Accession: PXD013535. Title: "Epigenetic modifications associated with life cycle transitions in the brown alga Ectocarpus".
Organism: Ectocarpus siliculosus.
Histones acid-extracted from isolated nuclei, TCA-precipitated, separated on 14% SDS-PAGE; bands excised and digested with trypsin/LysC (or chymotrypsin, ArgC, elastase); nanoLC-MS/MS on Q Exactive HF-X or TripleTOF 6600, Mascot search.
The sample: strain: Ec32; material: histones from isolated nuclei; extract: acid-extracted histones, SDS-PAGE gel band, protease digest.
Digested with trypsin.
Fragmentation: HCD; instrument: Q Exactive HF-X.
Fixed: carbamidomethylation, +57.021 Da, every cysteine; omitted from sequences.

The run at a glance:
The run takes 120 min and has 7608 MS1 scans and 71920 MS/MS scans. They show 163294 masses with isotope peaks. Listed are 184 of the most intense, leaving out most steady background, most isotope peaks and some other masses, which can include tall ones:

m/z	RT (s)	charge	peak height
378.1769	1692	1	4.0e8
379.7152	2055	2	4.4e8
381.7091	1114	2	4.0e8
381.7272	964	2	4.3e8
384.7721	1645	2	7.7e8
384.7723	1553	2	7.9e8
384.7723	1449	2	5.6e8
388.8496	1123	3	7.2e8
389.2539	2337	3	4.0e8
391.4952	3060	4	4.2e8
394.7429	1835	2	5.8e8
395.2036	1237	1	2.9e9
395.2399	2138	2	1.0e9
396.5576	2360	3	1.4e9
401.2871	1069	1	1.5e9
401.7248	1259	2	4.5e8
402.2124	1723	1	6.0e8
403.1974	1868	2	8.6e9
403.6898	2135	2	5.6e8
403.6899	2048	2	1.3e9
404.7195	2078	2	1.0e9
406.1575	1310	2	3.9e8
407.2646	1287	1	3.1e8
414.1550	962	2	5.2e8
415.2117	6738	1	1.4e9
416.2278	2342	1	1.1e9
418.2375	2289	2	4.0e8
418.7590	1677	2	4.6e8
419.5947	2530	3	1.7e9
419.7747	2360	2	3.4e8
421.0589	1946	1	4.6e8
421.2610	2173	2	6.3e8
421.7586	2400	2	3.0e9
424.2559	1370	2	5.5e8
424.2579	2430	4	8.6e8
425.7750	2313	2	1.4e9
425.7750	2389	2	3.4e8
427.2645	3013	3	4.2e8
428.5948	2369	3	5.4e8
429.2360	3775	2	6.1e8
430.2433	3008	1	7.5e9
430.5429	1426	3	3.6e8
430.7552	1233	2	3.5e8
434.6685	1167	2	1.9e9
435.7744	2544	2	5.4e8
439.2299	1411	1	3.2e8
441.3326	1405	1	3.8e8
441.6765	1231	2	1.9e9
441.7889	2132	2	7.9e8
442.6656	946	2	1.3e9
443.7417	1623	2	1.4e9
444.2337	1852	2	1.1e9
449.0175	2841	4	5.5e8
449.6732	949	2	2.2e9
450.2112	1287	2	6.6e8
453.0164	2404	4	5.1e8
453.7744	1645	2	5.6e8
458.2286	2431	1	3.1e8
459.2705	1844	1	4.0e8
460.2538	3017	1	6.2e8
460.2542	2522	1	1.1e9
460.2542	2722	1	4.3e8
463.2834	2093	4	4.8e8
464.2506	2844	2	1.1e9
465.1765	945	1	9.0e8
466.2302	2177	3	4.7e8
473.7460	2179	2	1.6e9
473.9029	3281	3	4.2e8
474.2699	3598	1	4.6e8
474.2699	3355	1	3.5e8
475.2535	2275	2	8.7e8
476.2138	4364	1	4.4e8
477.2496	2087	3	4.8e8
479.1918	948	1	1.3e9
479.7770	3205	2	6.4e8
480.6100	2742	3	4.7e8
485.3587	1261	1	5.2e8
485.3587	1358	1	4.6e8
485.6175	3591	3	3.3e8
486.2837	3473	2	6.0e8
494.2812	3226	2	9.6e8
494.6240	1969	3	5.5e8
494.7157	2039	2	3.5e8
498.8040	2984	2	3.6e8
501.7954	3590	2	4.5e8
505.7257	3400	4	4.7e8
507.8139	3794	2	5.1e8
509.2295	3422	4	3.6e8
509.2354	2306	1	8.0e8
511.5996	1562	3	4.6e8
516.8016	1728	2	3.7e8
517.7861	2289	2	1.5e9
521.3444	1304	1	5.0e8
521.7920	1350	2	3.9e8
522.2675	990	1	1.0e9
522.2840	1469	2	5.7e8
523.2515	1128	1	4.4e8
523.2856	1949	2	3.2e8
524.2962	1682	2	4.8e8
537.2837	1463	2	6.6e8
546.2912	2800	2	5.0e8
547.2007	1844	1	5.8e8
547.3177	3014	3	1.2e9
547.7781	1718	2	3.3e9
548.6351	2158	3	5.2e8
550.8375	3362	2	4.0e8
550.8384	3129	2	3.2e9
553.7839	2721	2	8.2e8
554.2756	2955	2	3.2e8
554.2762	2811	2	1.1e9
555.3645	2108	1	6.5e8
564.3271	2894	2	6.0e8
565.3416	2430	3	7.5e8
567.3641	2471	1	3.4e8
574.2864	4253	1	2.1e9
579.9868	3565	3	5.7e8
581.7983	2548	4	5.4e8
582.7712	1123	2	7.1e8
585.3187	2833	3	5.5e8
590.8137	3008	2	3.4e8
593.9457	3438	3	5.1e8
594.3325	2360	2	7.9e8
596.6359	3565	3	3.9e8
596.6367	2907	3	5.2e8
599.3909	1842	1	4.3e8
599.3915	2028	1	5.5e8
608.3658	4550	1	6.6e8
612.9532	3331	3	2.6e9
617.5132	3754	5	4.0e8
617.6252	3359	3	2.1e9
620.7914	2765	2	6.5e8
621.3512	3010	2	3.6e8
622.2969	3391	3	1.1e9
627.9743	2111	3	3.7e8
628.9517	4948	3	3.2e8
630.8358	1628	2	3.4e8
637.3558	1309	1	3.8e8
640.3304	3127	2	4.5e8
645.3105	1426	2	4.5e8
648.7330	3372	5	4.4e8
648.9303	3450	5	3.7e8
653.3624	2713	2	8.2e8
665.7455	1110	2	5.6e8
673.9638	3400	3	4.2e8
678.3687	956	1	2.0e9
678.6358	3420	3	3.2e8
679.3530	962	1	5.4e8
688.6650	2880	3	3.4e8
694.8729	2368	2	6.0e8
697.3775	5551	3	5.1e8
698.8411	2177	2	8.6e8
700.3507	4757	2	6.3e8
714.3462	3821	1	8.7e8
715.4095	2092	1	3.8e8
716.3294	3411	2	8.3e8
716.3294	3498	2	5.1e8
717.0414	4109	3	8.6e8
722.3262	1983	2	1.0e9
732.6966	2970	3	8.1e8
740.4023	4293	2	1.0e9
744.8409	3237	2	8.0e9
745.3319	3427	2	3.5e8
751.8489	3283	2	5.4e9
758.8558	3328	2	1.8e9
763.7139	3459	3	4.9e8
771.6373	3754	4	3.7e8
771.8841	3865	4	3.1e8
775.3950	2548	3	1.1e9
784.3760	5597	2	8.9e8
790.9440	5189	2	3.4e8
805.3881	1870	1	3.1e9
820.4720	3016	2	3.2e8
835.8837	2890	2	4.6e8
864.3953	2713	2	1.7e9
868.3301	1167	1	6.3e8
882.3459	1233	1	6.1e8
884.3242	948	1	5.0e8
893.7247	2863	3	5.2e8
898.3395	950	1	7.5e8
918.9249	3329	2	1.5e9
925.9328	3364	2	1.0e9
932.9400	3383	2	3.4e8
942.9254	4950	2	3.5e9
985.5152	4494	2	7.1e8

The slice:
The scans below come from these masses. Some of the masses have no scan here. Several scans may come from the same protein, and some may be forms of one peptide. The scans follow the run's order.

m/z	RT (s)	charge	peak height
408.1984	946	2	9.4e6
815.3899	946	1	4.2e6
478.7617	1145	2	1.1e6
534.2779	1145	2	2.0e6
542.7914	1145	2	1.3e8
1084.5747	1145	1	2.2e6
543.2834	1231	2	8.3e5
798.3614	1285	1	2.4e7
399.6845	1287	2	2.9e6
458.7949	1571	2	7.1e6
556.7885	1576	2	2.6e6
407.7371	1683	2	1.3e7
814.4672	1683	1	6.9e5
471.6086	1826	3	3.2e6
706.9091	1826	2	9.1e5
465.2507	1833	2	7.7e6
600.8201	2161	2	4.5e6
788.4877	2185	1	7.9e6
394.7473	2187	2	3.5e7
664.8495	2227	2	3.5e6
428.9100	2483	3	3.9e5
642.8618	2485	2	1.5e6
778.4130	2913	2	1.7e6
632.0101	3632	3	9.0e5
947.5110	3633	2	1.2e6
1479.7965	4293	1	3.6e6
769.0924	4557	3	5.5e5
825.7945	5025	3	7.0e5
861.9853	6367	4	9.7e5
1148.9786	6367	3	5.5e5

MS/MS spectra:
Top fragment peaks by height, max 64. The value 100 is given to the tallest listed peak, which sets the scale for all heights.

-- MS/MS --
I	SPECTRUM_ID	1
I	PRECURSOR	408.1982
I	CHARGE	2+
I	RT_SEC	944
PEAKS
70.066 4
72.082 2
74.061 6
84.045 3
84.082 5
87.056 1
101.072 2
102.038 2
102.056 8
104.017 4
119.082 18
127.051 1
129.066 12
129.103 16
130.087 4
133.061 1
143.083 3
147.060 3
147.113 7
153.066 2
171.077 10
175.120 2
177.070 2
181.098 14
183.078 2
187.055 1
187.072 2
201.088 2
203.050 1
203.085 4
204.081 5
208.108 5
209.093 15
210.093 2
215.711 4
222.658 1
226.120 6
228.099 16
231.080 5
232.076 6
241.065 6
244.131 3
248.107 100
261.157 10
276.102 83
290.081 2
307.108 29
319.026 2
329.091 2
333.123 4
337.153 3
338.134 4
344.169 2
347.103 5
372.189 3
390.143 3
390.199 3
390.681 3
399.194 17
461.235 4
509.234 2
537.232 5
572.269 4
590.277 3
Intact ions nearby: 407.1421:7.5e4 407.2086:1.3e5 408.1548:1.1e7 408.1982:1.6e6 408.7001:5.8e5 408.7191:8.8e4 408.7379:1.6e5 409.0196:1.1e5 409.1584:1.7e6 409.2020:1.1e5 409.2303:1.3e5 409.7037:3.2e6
Assignments:
ion	m/z
P immonium	70.07
E-H2O immonium	84.05
K-NH3 immonium	84.08
N immonium	87.06
a1	101.07
E immonium	102.06
y1-H2O	129.10
y1-NH3	130.09
y1	147.11
b2-H2O	208.11
b2-NH3	209.09
b2	226.12
y2-NH3	244.13
y2	261.16
b3-H2O	337.15
b3-NH3	338.13
y6^2	344.17
y3-H2O	372.19
y3	390.20
precursor-H2O^2	399.19
y4	461.24
b5-H2O	537.23
y5-H2O	572.27
y5	590.28
Shortlist:
  QPEAENK [very strong]
Protein: ATP synthase F0 sector subunit C (atpH, D1J793)

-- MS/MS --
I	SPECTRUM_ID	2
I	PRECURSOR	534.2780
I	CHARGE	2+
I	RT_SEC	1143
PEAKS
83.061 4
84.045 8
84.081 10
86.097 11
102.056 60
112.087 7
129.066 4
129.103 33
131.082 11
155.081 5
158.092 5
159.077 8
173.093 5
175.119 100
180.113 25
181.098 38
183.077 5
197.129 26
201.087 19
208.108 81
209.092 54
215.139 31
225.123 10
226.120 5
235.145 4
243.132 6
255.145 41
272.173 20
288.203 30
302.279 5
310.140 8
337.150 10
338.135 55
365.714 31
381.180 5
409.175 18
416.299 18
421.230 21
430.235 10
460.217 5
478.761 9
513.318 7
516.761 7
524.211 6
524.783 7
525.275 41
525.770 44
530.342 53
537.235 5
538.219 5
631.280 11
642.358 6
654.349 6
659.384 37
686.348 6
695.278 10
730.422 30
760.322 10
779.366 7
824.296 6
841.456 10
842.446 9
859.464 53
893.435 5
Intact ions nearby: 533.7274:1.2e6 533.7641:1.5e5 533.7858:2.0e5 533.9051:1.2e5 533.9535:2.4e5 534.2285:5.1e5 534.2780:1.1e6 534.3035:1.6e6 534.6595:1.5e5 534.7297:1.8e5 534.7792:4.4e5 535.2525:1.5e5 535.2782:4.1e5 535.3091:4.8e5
Assignments:
ion	m/z
a1	84.05
K-NH3 immonium	84.08
L/I immonium	86.10
E immonium	102.06
R-NH3 immonium	112.09
y1-NH3	158.09
int(EA-CO)	173.09
y1	175.12
a2	181.10
int(EA-H2O)	183.08
int(EA)	201.09
b2	209.09
y2	288.20
a3	310.14
b3	338.14
y6^2	365.71
a4	381.18
b4	409.18
y3	416.30
y7-H2O^2	421.23
y7^2	430.24
y8^2	478.76
y4-NH3	513.32
precursor-H2O^2	525.28
precursor-NH3^2	525.77
y4	530.34
b5	538.22
y5-NH3	642.36
y5	659.38
y6	730.42
y7-H2O	841.46
y7	859.46
b8	893.44
Shortlist:
  [-17.0265]-QPEAENKIR [very strong]
Protein: ATP synthase F0 sector subunit C (atpH, D1J793)

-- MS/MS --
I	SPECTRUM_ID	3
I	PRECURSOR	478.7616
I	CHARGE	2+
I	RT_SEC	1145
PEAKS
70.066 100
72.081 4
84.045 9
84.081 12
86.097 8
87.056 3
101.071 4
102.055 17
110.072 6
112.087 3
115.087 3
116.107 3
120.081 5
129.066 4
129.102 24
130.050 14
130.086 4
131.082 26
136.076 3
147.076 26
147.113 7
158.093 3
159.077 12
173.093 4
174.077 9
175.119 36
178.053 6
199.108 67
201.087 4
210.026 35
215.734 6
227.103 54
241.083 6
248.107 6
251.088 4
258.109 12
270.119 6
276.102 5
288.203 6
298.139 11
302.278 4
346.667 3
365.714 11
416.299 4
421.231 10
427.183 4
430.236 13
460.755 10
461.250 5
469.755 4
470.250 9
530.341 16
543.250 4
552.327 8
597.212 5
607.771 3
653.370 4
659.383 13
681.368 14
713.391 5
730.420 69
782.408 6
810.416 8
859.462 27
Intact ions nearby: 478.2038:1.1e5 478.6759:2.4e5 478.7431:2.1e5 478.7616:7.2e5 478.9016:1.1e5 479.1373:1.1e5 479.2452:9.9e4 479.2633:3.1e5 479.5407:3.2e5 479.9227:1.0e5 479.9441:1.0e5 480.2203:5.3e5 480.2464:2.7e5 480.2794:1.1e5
Relative to scan 2, this peptide measures about 111.03 Da lighter. The two peak together, so the shorter may have broken off the longer in the ion source. Shared peaks include that scan's y2, y3, y4, y5, y6, y6^2, y7 and y7^2. Shifted by that mass: that scan's b3 to 227.10 (b2 here), b4 to 298.14 (b3 here), b5 to 427.18 (b4 here), b8 to 782.41 (b7 here).
Assignments:
ion	m/z
P immonium	70.07
E-H2O immonium	84.05
K-NH3 immonium	84.08
L/I immonium	86.10
N immonium	87.06
E immonium	102.06
R-NH3 immonium	112.09
y1-NH3	158.09
int(EA-CO)	173.09
y1	175.12
a2	199.11
int(EA)	201.09
b2	227.10
y2	288.20
b3	298.14
y6^2	365.71
y3	416.30
y7-H2O^2	421.23
b4	427.18
y7^2	430.24
precursor-H2O^2	469.76
precursor-NH3^2	470.25
y4	530.34
y5	659.38
y6-NH3	713.39
y6	730.42
b7	782.41
y7	859.46
Shortlist:
  PEAENKIR [very strong]
Protein: ATP synthase F0 sector subunit C (atpH, D1J793)

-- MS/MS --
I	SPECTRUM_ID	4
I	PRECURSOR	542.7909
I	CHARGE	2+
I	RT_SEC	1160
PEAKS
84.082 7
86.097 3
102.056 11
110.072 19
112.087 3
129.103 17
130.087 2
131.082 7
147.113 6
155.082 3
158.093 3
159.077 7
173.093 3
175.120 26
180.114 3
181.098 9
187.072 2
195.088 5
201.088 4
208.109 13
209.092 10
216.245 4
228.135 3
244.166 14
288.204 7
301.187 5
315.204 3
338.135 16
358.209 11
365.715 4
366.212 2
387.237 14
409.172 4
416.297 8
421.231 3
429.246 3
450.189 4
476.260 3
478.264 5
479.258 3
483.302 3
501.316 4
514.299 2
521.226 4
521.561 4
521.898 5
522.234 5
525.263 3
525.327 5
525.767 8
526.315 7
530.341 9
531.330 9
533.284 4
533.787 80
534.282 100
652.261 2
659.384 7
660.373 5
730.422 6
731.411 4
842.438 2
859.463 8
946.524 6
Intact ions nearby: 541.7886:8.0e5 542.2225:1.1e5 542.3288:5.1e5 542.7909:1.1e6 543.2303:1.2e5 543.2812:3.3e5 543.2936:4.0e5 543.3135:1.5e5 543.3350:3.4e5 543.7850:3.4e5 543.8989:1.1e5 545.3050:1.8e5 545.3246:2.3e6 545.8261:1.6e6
Against scan 2, this peptide measures about 17.03 Da heavier. Recurring here: scan 2's y1, y2, y3, y4, y5, y6, y6^2 and y7.
Assignments:
ion	m/z
K-NH3 immonium	84.08
L/I immonium	86.10
E immonium	102.06
R-NH3 immonium	112.09
y1-NH3	158.09
int(EA-CO)	173.09
y1	175.12
int(EA)	201.09
b2-H2O	208.11
b2-NH3	209.09
y2	288.20
b3-NH3	338.14
y6^2	365.72
b4-NH3	409.17
y3	416.30
y7-H2O^2	421.23
y4	530.34
precursor-H2O^2	533.79
precursor-NH3^2	534.28
b6-NH3	652.26
y5	659.38
y6	730.42
y7-NH3	842.44
y7	859.46
Shortlist:
  QPEAENKIR [very strong]
Protein: ATP synthase F0 sector subunit C (atpH, D1J793)

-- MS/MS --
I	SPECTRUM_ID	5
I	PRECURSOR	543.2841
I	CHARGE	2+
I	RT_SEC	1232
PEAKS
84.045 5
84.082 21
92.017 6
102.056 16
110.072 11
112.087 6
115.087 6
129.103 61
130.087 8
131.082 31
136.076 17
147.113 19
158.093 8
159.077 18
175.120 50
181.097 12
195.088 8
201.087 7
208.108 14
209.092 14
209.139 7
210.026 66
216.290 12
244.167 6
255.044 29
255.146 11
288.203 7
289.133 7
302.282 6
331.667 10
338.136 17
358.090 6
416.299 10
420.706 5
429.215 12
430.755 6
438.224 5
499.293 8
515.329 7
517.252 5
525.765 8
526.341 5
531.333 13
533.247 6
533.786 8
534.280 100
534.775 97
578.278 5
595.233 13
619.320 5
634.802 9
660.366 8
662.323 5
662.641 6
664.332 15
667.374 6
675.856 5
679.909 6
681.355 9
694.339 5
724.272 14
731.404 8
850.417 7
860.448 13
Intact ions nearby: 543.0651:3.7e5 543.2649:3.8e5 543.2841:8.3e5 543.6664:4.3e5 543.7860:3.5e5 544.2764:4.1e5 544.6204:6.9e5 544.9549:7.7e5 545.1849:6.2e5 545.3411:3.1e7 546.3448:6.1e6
Relative to scan 4, the neutral mass is about 0.99 Da heavier. The peaks in common include that scan's y1, y2 and y3. Shifted by that mass: that scan's y4 to 531.33, y5 to 660.37, y6 to 731.40, y7 to 860.45.
Assignments:
ion	m/z
E-H2O immonium	84.05
K-NH3 immonium	84.08
E immonium	102.06
R-NH3 immonium	112.09
y1-NH3	158.09
y1	175.12
b2-H2O	208.11
b2-NH3	209.09
y2	288.20
b3-NH3	338.14
y3	416.30
y4	531.33
precursor-H2O^2	534.28
precursor-NH3^2	534.78
y5	660.37
y6	731.40
y7	860.45
Shortlist:
  QPEAEN[+0.9840]KIR [very strong]
Protein: ATP synthase F0 sector subunit C (atpH, D1J793)

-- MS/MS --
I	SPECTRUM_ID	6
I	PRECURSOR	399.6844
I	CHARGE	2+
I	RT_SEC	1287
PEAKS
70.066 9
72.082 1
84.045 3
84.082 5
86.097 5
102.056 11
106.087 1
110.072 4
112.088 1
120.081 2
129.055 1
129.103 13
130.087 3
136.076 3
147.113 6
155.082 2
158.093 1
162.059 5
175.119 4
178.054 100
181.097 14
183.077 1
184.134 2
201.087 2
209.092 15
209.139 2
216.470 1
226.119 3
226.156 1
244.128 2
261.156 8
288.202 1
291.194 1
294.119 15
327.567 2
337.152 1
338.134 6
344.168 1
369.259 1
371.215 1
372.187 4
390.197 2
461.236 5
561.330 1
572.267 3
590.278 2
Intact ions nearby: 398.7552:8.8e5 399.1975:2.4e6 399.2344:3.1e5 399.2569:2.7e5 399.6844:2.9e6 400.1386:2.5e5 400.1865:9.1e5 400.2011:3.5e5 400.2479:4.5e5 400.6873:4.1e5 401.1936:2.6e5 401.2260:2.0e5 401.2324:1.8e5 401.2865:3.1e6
Compared with scan 1, this peptide measures about 17.03 Da lighter. Recurring here: that scan's y1, y2, y3, y4, y5 and y6^2. Moved by the same mass: that scan's b2 to 209.09.
Assignments:
ion	m/z
P immonium	70.07
a1	84.05
K-NH3 immonium	84.08
E immonium	102.06
y1-H2O	129.10
y1-NH3	130.09
y1	147.11
a2	181.10
b2	209.09
y2-NH3	244.13
y2	261.16
b3	338.13
y6^2	344.17
y3-H2O	372.19
y3	390.20
y4	461.24
y5-H2O	572.27
y5	590.28
Shortlist:
  [-17.0265]-QPEAENK [very strong]
Protein: ATP synthase F0 sector subunit C (atpH, D1J793)

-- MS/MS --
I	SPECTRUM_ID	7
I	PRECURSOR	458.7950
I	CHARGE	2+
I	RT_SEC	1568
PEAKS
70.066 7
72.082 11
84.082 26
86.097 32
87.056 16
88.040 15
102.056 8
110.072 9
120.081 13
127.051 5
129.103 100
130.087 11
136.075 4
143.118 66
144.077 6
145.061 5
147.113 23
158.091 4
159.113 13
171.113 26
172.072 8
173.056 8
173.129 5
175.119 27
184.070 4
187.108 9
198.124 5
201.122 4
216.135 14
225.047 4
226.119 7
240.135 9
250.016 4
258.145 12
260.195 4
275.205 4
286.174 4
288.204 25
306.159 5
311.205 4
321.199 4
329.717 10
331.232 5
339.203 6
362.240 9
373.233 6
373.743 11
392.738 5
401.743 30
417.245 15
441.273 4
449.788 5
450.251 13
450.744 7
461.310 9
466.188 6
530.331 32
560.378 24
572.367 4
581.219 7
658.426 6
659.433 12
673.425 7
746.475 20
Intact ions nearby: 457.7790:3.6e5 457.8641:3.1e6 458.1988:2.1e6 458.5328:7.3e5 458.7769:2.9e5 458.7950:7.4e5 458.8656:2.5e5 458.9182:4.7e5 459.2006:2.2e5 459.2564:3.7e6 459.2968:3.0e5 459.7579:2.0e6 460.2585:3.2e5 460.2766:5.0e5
Assignments:
ion	m/z
V immonium	72.08
K-NH3 immonium	84.08
L/I immonium	86.10
y1-H2O	129.10
y1-NH3	130.09
a2	143.12
y1	147.11
b2	171.11
b3-H2O	240.14
b3	258.15
y2	275.21
int(SVV)	286.17
b4-H2O	339.20
y3	362.24
y7^2	373.74
precursor-H2O^2	449.79
y4	461.31
y5	560.38
y7	746.48
Shortlist:
  GLSVVVSKK [very strong]
Protein: Cytochrome f (petA, D1J7B1)

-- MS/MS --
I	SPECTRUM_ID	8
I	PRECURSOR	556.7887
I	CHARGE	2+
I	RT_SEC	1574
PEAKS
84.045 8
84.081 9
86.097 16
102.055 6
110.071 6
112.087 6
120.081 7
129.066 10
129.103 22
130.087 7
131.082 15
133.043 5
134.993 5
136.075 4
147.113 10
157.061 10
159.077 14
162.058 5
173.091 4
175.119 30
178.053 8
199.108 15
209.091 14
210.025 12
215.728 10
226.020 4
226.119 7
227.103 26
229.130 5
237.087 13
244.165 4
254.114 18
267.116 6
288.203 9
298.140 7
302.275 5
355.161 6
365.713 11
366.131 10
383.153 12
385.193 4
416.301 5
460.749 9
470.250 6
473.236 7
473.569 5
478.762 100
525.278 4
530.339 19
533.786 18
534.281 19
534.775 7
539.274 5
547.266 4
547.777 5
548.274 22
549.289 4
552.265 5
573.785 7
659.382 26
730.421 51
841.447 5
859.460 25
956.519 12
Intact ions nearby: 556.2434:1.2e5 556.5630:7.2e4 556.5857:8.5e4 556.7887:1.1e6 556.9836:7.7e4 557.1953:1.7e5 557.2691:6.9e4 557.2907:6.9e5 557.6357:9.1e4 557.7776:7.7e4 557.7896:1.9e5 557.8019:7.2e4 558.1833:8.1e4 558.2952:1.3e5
Against scan 4, the neutral mass is about 28.00 Da heavier. The peaks in common include scan 4's y1, y2, y3, y4, y5, y6, y6^2 and y7.
Assignments:
ion	m/z
E-H2O immonium	84.05
K-NH3 immonium	84.08
L/I immonium	86.10
E immonium	102.06
R-NH3 immonium	112.09
a1	129.07
b1	157.06
y1	175.12
int(PE-CO)	199.11
int(PE-H2O)	209.09
a2	226.12
int(PE)	227.10
b2-NH3	237.09
b2	254.11
y2	288.20
int(PEA)	298.14
a3	355.16
y6^2	365.71
b3-NH3	366.13
b3	383.15
y3	416.30
y8-NH3^2	470.25
y8^2	478.76
y4	530.34
precursor-H2O^2	547.78
precursor-NH3^2	548.27
y5	659.38
y6	730.42
y7-H2O	841.45
y7	859.46
y8	956.52
Shortlist:
  [+27.9949]-QPEAENKIR [strong]
Protein: ATP synthase F0 sector subunit C (atpH, D1J793)

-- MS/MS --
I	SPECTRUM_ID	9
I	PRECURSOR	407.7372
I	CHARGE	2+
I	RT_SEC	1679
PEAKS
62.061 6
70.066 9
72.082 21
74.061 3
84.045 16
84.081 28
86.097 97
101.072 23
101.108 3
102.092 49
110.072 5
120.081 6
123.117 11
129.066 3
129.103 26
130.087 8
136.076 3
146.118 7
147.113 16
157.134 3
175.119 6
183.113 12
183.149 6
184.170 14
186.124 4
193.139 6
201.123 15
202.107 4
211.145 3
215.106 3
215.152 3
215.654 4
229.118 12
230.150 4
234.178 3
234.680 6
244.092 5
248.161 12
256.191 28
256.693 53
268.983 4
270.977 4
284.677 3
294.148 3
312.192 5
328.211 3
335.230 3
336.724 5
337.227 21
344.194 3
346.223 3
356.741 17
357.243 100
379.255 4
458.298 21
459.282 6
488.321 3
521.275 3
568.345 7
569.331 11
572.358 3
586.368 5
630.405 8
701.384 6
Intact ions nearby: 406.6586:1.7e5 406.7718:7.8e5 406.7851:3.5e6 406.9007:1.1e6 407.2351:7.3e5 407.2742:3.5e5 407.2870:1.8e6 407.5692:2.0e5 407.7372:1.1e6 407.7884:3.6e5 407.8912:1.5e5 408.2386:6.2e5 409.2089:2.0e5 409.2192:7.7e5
Assignments:
ion	m/z
P immonium	70.07
T immonium	74.06
Q-NH3 immonium	84.05
K-NH3 immonium	84.08
L/I immonium	86.10
Q immonium	101.07
K immonium	101.11
y1-H2O	129.10
y1-NH3	130.09
y1	147.11
a2	201.12
b2	229.12
y2-H2O	230.15
y2	248.16
y5-H2O^2	284.68
int(PLT)	312.19
y4	458.30
y5-H2O	568.35
y5-NH3	569.33
y6	701.38
Shortlist:
  LDQPLTK [very strong]
Protein: Cytochrome f (petA, D1J7B1)

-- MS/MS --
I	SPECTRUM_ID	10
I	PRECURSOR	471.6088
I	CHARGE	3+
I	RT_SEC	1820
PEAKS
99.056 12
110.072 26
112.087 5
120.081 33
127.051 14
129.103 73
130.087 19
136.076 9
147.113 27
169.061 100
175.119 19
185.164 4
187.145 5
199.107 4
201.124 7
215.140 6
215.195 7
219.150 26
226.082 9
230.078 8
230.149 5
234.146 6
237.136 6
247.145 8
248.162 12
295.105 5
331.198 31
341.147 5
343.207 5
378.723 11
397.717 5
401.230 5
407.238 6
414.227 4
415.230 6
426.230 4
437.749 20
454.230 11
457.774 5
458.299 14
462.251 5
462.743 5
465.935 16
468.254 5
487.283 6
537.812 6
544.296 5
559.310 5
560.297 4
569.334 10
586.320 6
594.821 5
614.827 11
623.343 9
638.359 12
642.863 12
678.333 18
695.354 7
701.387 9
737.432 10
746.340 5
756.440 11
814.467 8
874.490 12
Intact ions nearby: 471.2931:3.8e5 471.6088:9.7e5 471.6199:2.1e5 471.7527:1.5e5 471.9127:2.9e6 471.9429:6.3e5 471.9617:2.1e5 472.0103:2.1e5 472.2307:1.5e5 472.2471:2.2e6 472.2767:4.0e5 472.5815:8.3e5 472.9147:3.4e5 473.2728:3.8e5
Against scan 9, this peptide measures about 598.34 Da heavier. Recurring here: scan 9's y1, y2, y4 and y6.
Assignments:
ion	m/z
y1-H2O	129.10
y1-NH3	130.09
y1	147.11
y2-H2O	230.15
y2	248.16
b3-NH3	341.15
b4-NH3	454.23
y4	458.30
precursor-NH3^3	465.94
y5-NH3	569.33
y11^2	642.86
y6	701.39
y7	814.47
Shortlist:
  KDNIKLDQPLTK [very strong]
Protein: Cytochrome f (petA, D1J7B1)

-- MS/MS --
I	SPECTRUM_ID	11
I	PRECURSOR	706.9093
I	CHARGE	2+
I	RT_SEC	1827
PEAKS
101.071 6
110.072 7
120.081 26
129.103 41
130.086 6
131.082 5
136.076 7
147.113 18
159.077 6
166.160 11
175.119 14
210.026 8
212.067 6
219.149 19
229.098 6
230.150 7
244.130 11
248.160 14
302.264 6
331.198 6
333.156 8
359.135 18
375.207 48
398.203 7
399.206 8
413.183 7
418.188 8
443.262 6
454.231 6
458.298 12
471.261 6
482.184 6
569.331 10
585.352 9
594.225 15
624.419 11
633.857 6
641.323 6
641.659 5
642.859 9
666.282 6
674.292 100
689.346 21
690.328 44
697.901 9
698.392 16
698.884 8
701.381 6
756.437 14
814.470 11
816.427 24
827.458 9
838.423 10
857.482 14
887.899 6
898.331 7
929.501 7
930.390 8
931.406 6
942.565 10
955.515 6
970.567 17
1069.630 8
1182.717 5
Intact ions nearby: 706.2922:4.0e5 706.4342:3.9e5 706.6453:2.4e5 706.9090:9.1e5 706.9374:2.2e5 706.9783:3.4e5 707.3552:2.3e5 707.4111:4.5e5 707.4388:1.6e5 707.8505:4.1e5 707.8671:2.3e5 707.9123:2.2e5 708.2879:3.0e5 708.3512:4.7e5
The same neutral mass as scan 10, in a different charge state and at about the same time. The peaks in common include that scan's y1, y2, y4, y6, y7 and y11^2.
Assignments:
ion	m/z
Q immonium	101.07
y1-H2O	129.10
y1-NH3	130.09
y1	147.11
y2-H2O	230.15
b2	244.13
y2	248.16
a4	443.26
b4-NH3	454.23
y4	458.30
b4	471.26
y5-NH3	569.33
y10^2	585.35
b11^2	633.86
y11^2	642.86
precursor-H2O^2	697.90
precursor-NH3^2	698.39
y6	701.38
y7	814.47
b7	827.46
y8	942.57
b8	955.52
Shortlist:
  KDNIKLDQPLTK [very strong]
Protein: Cytochrome f (petA, D1J7B1)

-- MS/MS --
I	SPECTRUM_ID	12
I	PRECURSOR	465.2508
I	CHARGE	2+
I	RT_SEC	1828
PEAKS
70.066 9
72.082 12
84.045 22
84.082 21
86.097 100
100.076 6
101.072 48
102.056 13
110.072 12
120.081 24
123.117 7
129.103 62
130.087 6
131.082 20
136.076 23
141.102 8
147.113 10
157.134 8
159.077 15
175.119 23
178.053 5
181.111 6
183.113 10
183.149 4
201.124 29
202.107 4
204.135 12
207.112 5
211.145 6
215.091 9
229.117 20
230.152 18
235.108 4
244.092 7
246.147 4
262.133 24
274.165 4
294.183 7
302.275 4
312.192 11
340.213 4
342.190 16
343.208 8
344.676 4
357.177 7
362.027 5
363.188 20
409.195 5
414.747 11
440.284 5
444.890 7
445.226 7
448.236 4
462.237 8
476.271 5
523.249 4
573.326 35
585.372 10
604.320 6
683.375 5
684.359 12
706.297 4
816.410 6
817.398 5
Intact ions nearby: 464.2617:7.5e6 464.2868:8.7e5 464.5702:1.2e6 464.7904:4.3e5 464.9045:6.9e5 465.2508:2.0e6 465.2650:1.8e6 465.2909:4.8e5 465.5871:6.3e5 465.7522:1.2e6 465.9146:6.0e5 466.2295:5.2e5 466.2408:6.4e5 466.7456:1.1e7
Compared with scan 9, the neutral mass is about 115.03 Da heavier. The peaks in common include that scan's b2. Moved by the same mass: that scan's y2 to 363.19 (y3 here), y4 to 573.33 (y5 here), y6 to 816.41 (y7 here).
Assignments:
ion	m/z
P immonium	70.07
Q-NH3 immonium	84.05
K-NH3 immonium	84.08
L/I immonium	86.10
Q immonium	101.07
a2	201.12
b2	229.12
int(PLT-H2O)	294.18
int(PLT)	312.19
y6-H2O^2	342.19
b3	357.18
y3	363.19
int(PLTK)	440.28
y4	476.27
y5	573.33
y6-H2O	683.38
y6-NH3	684.36
y7	816.41
Shortlist:
  LDQPLTKD [very strong]
Protein: Cytochrome f (petA, D1J7B1)

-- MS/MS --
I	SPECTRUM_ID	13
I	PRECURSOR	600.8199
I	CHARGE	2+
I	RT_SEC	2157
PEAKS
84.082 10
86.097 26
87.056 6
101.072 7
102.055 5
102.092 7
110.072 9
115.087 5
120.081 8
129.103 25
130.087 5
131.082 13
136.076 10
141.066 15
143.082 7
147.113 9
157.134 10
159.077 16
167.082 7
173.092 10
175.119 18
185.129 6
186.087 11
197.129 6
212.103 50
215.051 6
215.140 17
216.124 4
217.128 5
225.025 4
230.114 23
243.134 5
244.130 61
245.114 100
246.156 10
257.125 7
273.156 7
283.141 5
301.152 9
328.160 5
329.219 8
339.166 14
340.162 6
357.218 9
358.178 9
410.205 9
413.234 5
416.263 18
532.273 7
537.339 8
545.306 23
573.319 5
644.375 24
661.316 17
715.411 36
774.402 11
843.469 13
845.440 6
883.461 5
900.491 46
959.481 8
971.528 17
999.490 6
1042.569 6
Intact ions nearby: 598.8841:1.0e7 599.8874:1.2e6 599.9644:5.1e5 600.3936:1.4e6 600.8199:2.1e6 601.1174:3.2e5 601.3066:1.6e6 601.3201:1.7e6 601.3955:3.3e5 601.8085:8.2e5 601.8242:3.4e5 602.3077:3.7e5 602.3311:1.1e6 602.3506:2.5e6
Assignments:
ion	m/z
L/I immonium	86.10
Q immonium	101.07
E immonium	102.06
int(AA-CO)	115.09
a2	131.08
b2-H2O	141.07
int(AA)	143.08
int(IA-CO)	157.13
b2	159.08
int(TA)	173.09
y1	175.12
int(IA)	185.13
int(GQ)	186.09
b3-H2O	212.10
b3	230.11
int(TAA)	244.13
y2	246.16
int(AGQ)	257.13
a4	273.16
b4-H2O	283.14
b4	301.15
int(AAGQ)	328.16
b5-H2O	340.16
y8-H2O^2	413.23
y4	416.26
y5	545.31
y6	644.38
y7	715.41
y8	843.47
y9-NH3	883.46
y9	900.49
y10	971.53
y11	1042.57
Shortlist:
  GTAAGQAVEGIAR [very strong]
Protein: ATP synthase F0 sector subunit C (atpH, D1J793)

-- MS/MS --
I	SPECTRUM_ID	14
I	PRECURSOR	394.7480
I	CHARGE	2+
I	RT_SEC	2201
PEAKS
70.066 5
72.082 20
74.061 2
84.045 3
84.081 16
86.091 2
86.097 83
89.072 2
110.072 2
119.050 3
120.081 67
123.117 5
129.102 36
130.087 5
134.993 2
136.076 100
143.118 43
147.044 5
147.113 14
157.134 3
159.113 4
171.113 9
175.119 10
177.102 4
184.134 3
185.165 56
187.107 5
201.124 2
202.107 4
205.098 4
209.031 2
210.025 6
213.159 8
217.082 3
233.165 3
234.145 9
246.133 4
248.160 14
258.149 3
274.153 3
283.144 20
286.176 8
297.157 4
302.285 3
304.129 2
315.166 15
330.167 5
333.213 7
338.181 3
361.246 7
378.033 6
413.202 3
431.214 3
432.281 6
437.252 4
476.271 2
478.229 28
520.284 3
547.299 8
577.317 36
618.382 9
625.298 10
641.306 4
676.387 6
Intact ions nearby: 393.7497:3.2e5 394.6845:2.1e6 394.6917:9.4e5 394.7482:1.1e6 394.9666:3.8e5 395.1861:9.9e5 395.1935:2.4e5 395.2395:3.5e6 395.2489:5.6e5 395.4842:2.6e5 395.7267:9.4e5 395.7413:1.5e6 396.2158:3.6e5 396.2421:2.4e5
Against scan 7, the neutral mass is about 128.09 Da lighter. The peaks in common include scan 7's b2 and y1. Moved by the same mass: that scan's y3 to 234.15 (y2 here), y4 to 333.21 (y3 here), y5 to 432.28 (y4 here), y7 to 618.38 (y6 here).
Assignments:
ion	m/z
V immonium	72.08
K-NH3 immonium	84.08
L/I immonium	86.10
y1-H2O	129.10
y1-NH3	130.09
a2	143.12
y1	147.11
b2	171.11
y2	234.15
int(SVV)	286.18
y3	333.21
y4	432.28
y6	618.38
Shortlist:
  GLSVVVSK [very strong]
Protein: Cytochrome f (petA, D1J7B1)

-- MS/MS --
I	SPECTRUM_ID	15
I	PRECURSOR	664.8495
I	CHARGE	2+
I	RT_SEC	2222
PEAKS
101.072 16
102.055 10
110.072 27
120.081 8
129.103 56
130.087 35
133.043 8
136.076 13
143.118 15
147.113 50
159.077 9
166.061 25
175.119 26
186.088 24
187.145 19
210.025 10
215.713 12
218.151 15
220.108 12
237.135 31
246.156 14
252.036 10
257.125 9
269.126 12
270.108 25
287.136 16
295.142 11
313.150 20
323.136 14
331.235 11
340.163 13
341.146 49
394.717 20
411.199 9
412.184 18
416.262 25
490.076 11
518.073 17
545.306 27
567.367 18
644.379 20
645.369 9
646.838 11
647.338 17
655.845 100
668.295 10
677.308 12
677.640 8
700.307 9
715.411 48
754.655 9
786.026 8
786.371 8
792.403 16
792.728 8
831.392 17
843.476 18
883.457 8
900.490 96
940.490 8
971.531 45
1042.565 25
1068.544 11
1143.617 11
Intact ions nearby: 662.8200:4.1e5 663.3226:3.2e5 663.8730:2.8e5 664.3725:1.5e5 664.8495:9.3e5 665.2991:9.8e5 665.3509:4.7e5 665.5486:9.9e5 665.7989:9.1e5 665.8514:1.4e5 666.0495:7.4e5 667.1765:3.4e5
Compared with scan 13, this peptide measures about 128.06 Da heavier. Shared peaks include scan 13's y4, y5, y6, y7, y8, y9, y10 and y11. Moved by the same mass: that scan's b2 to 287.14 (b3 here).
Assignments:
ion	m/z
a1	101.07
E immonium	102.06
int(GT)	159.08
y1	175.12
b2	186.09
y2	246.16
int(AGQ)	257.13
b3-H2O	269.13
b3-NH3	270.11
b3	287.14
b4-H2O	340.16
b4-NH3	341.15
b5-H2O	411.20
b5-NH3	412.18
y4	416.26
y5	545.31
y6	644.38
precursor-H2O^2	655.85
b8-NH3	668.30
y7	715.41
y8	843.48
y9-NH3	883.46
y9	900.49
y10	971.53
y11	1042.57
y12	1143.62
Shortlist:
  QGTAAGQAVEGIAR [very strong]
Protein: ATP synthase F0 sector subunit C (atpH, D1J793)

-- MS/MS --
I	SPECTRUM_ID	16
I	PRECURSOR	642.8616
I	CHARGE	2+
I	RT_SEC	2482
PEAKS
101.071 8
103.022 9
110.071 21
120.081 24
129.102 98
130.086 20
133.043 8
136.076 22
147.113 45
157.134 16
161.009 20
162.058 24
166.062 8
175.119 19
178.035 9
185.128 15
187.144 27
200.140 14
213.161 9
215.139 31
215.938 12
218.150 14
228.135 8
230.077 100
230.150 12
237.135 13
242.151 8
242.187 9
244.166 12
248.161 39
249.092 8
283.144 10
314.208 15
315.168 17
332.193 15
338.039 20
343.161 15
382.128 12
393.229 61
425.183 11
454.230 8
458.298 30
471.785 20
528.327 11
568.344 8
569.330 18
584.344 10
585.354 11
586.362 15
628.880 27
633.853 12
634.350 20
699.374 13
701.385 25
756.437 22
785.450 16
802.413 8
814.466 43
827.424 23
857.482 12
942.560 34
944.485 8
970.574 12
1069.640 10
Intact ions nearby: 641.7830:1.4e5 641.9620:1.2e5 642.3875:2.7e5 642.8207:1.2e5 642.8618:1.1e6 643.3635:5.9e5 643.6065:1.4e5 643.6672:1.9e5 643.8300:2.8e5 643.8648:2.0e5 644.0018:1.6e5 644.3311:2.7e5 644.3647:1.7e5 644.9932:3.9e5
Relative to scan 11, this peptide measures about 128.10 Da lighter. Shared peaks include scan 11's y1, y2, y4, y6, y7, y8 and y10^2. Shifted by that mass: that scan's b4 to 343.16 (b3 here), b7 to 699.37 (b6 here), b8 to 827.42 (b7 here).
Assignments:
ion	m/z
Q immonium	101.07
y1-H2O	129.10
y1-NH3	130.09
y1	147.11
int(LT-CO)	187.14
int(NI-CO)	200.14
int(LT)	215.14
int(NI)	228.14
b2	230.08
y2-H2O	230.15
int(IK)	242.19
y2	248.16
a3	315.17
b3	343.16
b4-NH3	454.23
y4	458.30
y8^2	471.79
y9^2	528.33
y5-H2O	568.34
y5-NH3	569.33
b5	584.34
y10^2	585.35
y5	586.36
precursor-H2O^2	633.85
precursor-NH3^2	634.35
b6	699.37
y6	701.39
y7	814.47
b7	827.42
y8	942.56
Shortlist:
  DNIKLDQPLTK [very strong]
Protein: Cytochrome f (petA, D1J7B1)

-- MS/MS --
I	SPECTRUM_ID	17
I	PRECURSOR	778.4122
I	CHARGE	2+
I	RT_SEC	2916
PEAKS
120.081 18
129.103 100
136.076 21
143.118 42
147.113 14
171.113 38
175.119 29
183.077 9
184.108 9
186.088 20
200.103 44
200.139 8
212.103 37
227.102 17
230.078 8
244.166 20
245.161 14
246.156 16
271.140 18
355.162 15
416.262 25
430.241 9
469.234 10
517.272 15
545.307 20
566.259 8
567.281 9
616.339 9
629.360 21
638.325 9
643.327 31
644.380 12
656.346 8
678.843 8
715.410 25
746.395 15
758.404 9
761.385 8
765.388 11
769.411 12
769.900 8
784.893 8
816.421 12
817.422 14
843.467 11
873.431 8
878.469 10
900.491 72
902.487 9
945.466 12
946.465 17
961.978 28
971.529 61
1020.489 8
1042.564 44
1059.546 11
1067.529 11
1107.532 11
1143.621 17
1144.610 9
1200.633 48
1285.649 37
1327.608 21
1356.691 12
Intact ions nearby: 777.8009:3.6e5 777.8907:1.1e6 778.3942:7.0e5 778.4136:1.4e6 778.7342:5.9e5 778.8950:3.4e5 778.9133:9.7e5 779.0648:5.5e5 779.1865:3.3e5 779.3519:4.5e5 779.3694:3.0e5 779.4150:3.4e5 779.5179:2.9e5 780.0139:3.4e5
Against scan 15, the neutral mass is about 227.13 Da heavier. Shared peaks include scan 15's y5, y6, y7, y8, y9, y10, y11 and y12.
Assignments:
ion	m/z
a2	143.12
b2	171.11
y1	175.12
int(GQ)	186.09
int(QA)	200.10
a3	200.14
y2	246.16
y4	416.26
y5	545.31
b8-H2O	638.33
y6	644.38
y7	715.41
precursor-H2O^2	769.41
precursor-NH3^2	769.90
y8	843.47
y9	900.49
y10	971.53
y11	1042.56
y12	1143.62
y13	1200.63
Shortlist:
  GIGQGTAAGQAVEGIAR [very strong]
Protein: ATP synthase F0 sector subunit C (atpH, D1J793)

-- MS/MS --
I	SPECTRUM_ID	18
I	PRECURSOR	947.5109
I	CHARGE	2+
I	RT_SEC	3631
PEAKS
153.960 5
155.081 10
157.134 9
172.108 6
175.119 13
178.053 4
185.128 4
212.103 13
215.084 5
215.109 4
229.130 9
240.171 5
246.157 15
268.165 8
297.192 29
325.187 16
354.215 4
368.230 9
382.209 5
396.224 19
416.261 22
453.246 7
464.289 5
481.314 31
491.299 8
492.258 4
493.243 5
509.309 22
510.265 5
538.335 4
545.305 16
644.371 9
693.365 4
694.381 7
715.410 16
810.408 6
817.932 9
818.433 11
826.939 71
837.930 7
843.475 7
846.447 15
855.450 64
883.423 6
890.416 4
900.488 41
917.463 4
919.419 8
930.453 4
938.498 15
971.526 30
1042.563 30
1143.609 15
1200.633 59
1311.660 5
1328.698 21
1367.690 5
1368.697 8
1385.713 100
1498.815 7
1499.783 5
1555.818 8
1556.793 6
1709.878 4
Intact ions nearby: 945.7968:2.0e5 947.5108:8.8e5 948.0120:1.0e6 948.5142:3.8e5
Compared with scan 17, this peptide measures about 338.20 Da heavier. Shared peaks include scan 17's y6, y7, y8, y9, y10, y11, y12 and y13. Moved by the same mass: that scan's b2 to 509.31 (b6 here).
Assignments:
ion	m/z
int(GP)	155.08
a2	157.13
y1	175.12
b2	185.13
int(GPG)	212.10
y2-NH3	229.13
y2	246.16
int(IGP)	268.17
int(IGPG)	325.19
a5	368.23
b5	396.22
y4	416.26
int(PGIGQ)	453.25
a6	481.31
b6-H2O	491.30
b6	509.31
int(PGIGQG)	510.27
y5	545.31
y6	644.37
y15^2	693.37
y7	715.41
y18-H2O^2	817.93
y18-NH3^2	818.43
y18^2	826.94
y8	843.48
y19-H2O^2	846.45
y19^2	855.45
y9	900.49
precursor-H2O^2	938.50
y10	971.53
y11	1042.56
y12	1143.61
y13	1200.63
y14-NH3	1311.66
y14	1328.70
y15-H2O	1367.69
y15-NH3	1368.70
y15	1385.71
y17	1555.82
y19	1709.88
Shortlist:
  AIGPGIGQGTAAGQAVEGIAR [very strong]
Protein: ATP synthase F0 sector subunit C (atpH, D1J793)

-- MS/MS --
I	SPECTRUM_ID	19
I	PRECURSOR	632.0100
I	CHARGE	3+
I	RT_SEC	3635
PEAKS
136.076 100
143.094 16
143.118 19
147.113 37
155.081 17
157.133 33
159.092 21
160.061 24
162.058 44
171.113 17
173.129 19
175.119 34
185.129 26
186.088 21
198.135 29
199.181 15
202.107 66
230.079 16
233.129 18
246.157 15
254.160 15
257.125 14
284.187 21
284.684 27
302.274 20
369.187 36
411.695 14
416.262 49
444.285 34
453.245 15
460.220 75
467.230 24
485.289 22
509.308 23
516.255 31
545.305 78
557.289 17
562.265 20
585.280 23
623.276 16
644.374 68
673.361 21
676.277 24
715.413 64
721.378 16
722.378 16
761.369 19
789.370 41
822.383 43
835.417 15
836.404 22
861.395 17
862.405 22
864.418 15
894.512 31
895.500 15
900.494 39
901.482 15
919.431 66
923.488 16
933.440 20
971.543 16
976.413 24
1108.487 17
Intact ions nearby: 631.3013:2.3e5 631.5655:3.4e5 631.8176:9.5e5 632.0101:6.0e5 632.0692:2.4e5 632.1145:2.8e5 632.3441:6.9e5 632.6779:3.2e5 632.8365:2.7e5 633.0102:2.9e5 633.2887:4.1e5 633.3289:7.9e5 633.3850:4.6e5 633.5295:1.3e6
The same neutral mass as scan 18, at another charge and at about the same time. Recurring here: that scan's b6, y1, y2, y4, y5, y6, y7 and y9.
Assignments:
ion	m/z
a2	157.13
y1	175.12
b2	185.13
y2	246.16
int(AGQ)	257.13
y4	416.26
int(PGIGQ)	453.25
b6	509.31
y5	545.31
y6	644.37
y7	715.41
y9	900.49
Shortlist:
  AIGPGIGQGTAAGQAVEGIAR [very strong]
Protein: ATP synthase F0 sector subunit C (atpH, D1J793)

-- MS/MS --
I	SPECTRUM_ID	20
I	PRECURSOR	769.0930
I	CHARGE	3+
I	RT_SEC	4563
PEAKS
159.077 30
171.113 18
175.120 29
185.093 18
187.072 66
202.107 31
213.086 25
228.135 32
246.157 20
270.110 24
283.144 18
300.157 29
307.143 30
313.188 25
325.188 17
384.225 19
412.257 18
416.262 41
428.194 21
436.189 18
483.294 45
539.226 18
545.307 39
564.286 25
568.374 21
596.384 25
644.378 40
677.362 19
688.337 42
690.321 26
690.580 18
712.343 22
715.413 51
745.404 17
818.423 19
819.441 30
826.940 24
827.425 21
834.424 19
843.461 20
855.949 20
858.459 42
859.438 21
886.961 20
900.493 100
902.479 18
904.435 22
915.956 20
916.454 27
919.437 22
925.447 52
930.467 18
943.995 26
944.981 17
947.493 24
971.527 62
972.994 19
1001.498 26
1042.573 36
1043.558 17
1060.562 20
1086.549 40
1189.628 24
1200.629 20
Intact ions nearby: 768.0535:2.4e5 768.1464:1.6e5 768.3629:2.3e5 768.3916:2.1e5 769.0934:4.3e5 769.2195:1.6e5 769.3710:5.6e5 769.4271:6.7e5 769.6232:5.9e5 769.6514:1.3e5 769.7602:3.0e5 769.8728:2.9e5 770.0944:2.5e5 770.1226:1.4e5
Compared with scan 19, the neutral mass is about 411.25 Da heavier. Recurring here: scan 19's y1, y2, y4, y5, y6, y7 and y9. Moved by the same mass: scan 19's b2 to 596.38 (b7 here).
Assignments:
ion	m/z
b2	171.11
y1	175.12
b3	228.14
y2	246.16
int(AVE)	300.16
int(GLAA)	313.19
int(IGPG)	325.19
b5	412.26
y4	416.26
b6	483.29
y5	545.31
b7	596.38
y6	644.38
y7	715.41
y18-NH3^2	818.42
y18^2	826.94
y8	843.46
y9	900.49
y10	971.53
y11	1042.57
y13	1200.63
Shortlist:
  AVGLAAIGPGIGQGTAAGQAVEGIAR [very strong]
Protein: ATP synthase F0 sector subunit C (atpH, D1J793)

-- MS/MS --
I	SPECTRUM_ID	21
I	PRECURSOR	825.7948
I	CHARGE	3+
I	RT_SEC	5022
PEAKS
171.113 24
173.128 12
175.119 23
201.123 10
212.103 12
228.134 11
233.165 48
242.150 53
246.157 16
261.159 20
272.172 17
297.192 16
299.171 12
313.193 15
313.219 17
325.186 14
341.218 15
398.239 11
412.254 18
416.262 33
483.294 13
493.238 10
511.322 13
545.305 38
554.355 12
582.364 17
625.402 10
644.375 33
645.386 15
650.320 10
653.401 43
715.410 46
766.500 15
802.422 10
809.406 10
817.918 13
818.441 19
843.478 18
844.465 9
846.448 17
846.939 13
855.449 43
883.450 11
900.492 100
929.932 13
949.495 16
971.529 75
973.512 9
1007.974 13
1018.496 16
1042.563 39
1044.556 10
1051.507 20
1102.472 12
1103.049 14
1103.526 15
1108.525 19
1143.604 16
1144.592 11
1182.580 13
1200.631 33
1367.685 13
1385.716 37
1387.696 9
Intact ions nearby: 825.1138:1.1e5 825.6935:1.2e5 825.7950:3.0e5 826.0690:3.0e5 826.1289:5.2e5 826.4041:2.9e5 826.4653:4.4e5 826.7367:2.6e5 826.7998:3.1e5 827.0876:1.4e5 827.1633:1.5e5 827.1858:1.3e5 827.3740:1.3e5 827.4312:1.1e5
Against scan 20, this peptide measures about 170.11 Da heavier. Recurring here: scan 20's y5, y6, y7, y8, y9, y10, y11 and y13. Shifted by that mass: scan 20's b2 to 341.22 (b4 here), b3 to 398.24 (b5 here), b5 to 582.36 (b7 here), b6 to 653.40 (b8 here).
Assignments:
ion	m/z
b2	171.11
y1	175.12
int(GPG)	212.10
int(AVG)	228.13
b3	242.15
y2	246.16
int(IGQ)	299.17
int(IGPG)	325.19
b4	341.22
b5	398.24
y4	416.26
b6	511.32
y5	545.31
b7	582.36
a8	625.40
y6	644.38
b8	653.40
y7	715.41
y8	843.48
y19-H2O^2	846.45
y19-NH3^2	846.94
y19^2	855.45
y9	900.49
y10	971.53
y11	1042.56
y12	1143.60
y13	1200.63
y15	1385.72
Shortlist:
  GLAVGLAAIGPGIGQGTAAGQAVEGIAR [very strong]
Protein: ATP synthase F0 sector subunit C (atpH, D1J793)

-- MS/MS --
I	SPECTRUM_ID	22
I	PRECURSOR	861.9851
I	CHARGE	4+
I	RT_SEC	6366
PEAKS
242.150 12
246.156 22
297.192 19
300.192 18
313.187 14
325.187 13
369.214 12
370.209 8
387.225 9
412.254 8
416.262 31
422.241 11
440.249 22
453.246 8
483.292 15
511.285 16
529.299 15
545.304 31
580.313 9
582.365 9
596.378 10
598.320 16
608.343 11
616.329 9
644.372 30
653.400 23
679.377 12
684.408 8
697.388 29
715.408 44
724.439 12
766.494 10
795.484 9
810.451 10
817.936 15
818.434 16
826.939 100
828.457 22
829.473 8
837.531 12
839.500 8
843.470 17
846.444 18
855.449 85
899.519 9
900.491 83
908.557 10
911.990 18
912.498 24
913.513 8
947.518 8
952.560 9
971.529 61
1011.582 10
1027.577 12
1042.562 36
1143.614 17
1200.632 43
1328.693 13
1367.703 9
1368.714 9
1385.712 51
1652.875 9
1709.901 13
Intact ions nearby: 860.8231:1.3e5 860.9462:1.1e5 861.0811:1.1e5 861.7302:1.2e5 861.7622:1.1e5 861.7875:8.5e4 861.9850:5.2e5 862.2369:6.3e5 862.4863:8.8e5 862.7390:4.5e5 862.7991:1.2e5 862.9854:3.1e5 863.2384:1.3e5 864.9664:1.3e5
Relative to scan 21, this peptide measures about 969.55 Da heavier. The peaks in common include scan 21's y8, y9, y10, y11, y12, y13, y15 and y19^2.
Assignments:
ion	m/z
int(AGL)	242.15
y2	246.16
b3	300.19
int(IAAG)	313.19
int(IGPG)	325.19
b4-H2O	369.21
b4	387.23
y4	416.26
y8^2	422.24
b5-H2O	440.25
int(PGIGQ)	453.25
b6-H2O	511.29
b6	529.30
y5	545.30
b7-H2O	598.32
b7	616.33
y6	644.37
b8-H2O	697.39
y18-H2O^2	817.94
y18-NH3^2	818.43
y18^2	826.94
y8	843.47
y19-H2O^2	846.44
y19^2	855.45
b10	899.52
y9	900.49
y20^2	911.99
y20^2+i	912.50
y21^2	947.52
y10	971.53
b12	1027.58
y11	1042.56
y12	1143.61
y13	1200.63
y14	1328.69
y15-H2O	1367.70
y15-H2O+i	1368.71
y15	1385.71
y18	1652.88
y19	1709.90
Shortlist:
  SIVSAASVIAAGLAVGLAAIGPGIGQGTAAGQAVEGIAR [very strong]
Protein: ATP synthase F0 sector subunit C (atpH, D1J793)

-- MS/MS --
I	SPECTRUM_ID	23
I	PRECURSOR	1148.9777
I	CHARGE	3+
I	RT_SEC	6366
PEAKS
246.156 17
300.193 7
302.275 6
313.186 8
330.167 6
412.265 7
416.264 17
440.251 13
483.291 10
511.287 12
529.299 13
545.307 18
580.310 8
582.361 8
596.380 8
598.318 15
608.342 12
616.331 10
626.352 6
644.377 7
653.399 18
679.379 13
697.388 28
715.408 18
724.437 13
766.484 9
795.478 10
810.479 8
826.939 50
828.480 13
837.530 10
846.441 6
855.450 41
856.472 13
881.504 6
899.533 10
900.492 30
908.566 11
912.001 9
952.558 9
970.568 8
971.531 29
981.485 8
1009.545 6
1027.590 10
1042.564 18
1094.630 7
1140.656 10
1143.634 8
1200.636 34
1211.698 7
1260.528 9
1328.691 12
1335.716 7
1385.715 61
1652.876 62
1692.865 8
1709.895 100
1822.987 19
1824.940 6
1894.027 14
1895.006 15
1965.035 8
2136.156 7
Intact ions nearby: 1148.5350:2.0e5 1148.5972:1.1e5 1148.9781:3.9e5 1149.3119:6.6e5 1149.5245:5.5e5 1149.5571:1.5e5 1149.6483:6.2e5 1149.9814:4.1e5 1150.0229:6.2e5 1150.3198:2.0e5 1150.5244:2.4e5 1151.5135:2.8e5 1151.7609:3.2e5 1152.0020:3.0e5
Same neutral mass as scan 22, in a different charge state and at about the same time. Recurring here: scan 22's y13, y14, y15, y18, y18^2, y19, y19^2 and y20^2.
Assignments:
ion	m/z
y2	246.16
b3	300.19
int(IAAG)	313.19
y4	416.26
b5-H2O	440.25
b6-H2O	511.29
b6	529.30
y5	545.31
b7-H2O	598.32
b7	616.33
y6-H2O	626.35
y6	644.38
b8-H2O	697.39
b8	715.41
b9-H2O	810.48
y18^2	826.94
b9	828.48
y19-H2O^2	846.44
y19^2	855.45
b10-H2O	881.50
b10	899.53
y9	900.49
y20^2	912.00
b11-H2O	952.56
b11	970.57
y10	971.53
b12	1027.59
y11	1042.56
b13	1140.66
y12	1143.63
y13	1200.64
b14	1211.70
y14	1328.69
y15	1385.72
y18	1652.88
y19-NH3	1692.87
y19	1709.90
y20	1822.99
y21	1894.03
y22	1965.04
Shortlist:
  SIVSAASVIAAGLAVGLAAIGPGIGQGTAAGQAVEGIAR [very strong]
Protein: ATP synthase F0 sector subunit C (atpH, D1J793)

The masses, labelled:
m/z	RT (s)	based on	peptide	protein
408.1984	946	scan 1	QPEAENK	atpH
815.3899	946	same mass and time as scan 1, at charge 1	QPEAENK	atpH
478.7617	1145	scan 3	PEAENKIR	atpH
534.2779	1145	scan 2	[-17.0265]-QPEAENKIR	atpH
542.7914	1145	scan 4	QPEAENKIR	atpH
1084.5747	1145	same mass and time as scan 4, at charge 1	QPEAENKIR	atpH
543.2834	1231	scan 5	QPEAEN[+0.9840]KIR	atpH
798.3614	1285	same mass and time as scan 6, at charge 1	[-17.0265]-QPEAENK	atpH
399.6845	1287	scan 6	[-17.0265]-QPEAENK	atpH
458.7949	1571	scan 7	GLSVVVSKK	petA
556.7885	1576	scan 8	[+27.9949]-QPEAENKIR	atpH
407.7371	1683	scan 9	LDQPLTK	petA
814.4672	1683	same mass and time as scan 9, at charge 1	LDQPLTK	petA
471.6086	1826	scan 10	KDNIKLDQPLTK	petA
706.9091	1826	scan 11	KDNIKLDQPLTK	petA
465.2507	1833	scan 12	LDQPLTKD	petA
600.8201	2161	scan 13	GTAAGQAVEGIAR	atpH
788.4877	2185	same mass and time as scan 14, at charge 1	GLSVVVSK	petA
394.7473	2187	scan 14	GLSVVVSK	petA
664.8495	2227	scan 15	QGTAAGQAVEGIAR	atpH
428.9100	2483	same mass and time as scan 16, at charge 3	DNIKLDQPLTK	petA
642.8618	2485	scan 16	DNIKLDQPLTK	petA
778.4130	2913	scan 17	GIGQGTAAGQAVEGIAR	atpH
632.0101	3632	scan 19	AIGPGIGQGTAAGQAVEGIAR	atpH
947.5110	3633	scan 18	AIGPGIGQGTAAGQAVEGIAR	atpH
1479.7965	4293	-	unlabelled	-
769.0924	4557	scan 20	AVGLAAIGPGIGQGTAAGQAVEGIAR	atpH
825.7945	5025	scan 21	GLAVGLAAIGPGIGQGTAAGQAVEGIAR	atpH
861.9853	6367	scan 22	SIVSAASVIAAGLAVGLAAIGPGIGQGTAAGQAVEGIAR	atpH
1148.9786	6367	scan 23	SIVSAASVIAAGLAVGLAAIGPGIGQGTAAGQAVEGIAR	atpH

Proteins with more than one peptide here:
- Scans 1, 2, 3, 4, 5, 6, 8, 13, 15, 17, 18, 19, 20, 21, 22 and 23: 10 peptides of ATP synthase F0 sector subunit C (atpH, D1J793). These scans cover residues 3-50 of its 82 residues.
- Scans 7, 9, 10, 11, 12, 14 and 16: 6 peptides of Cytochrome f (petA, D1J7B1). These scans cover residues 240-260 of its 315 residues.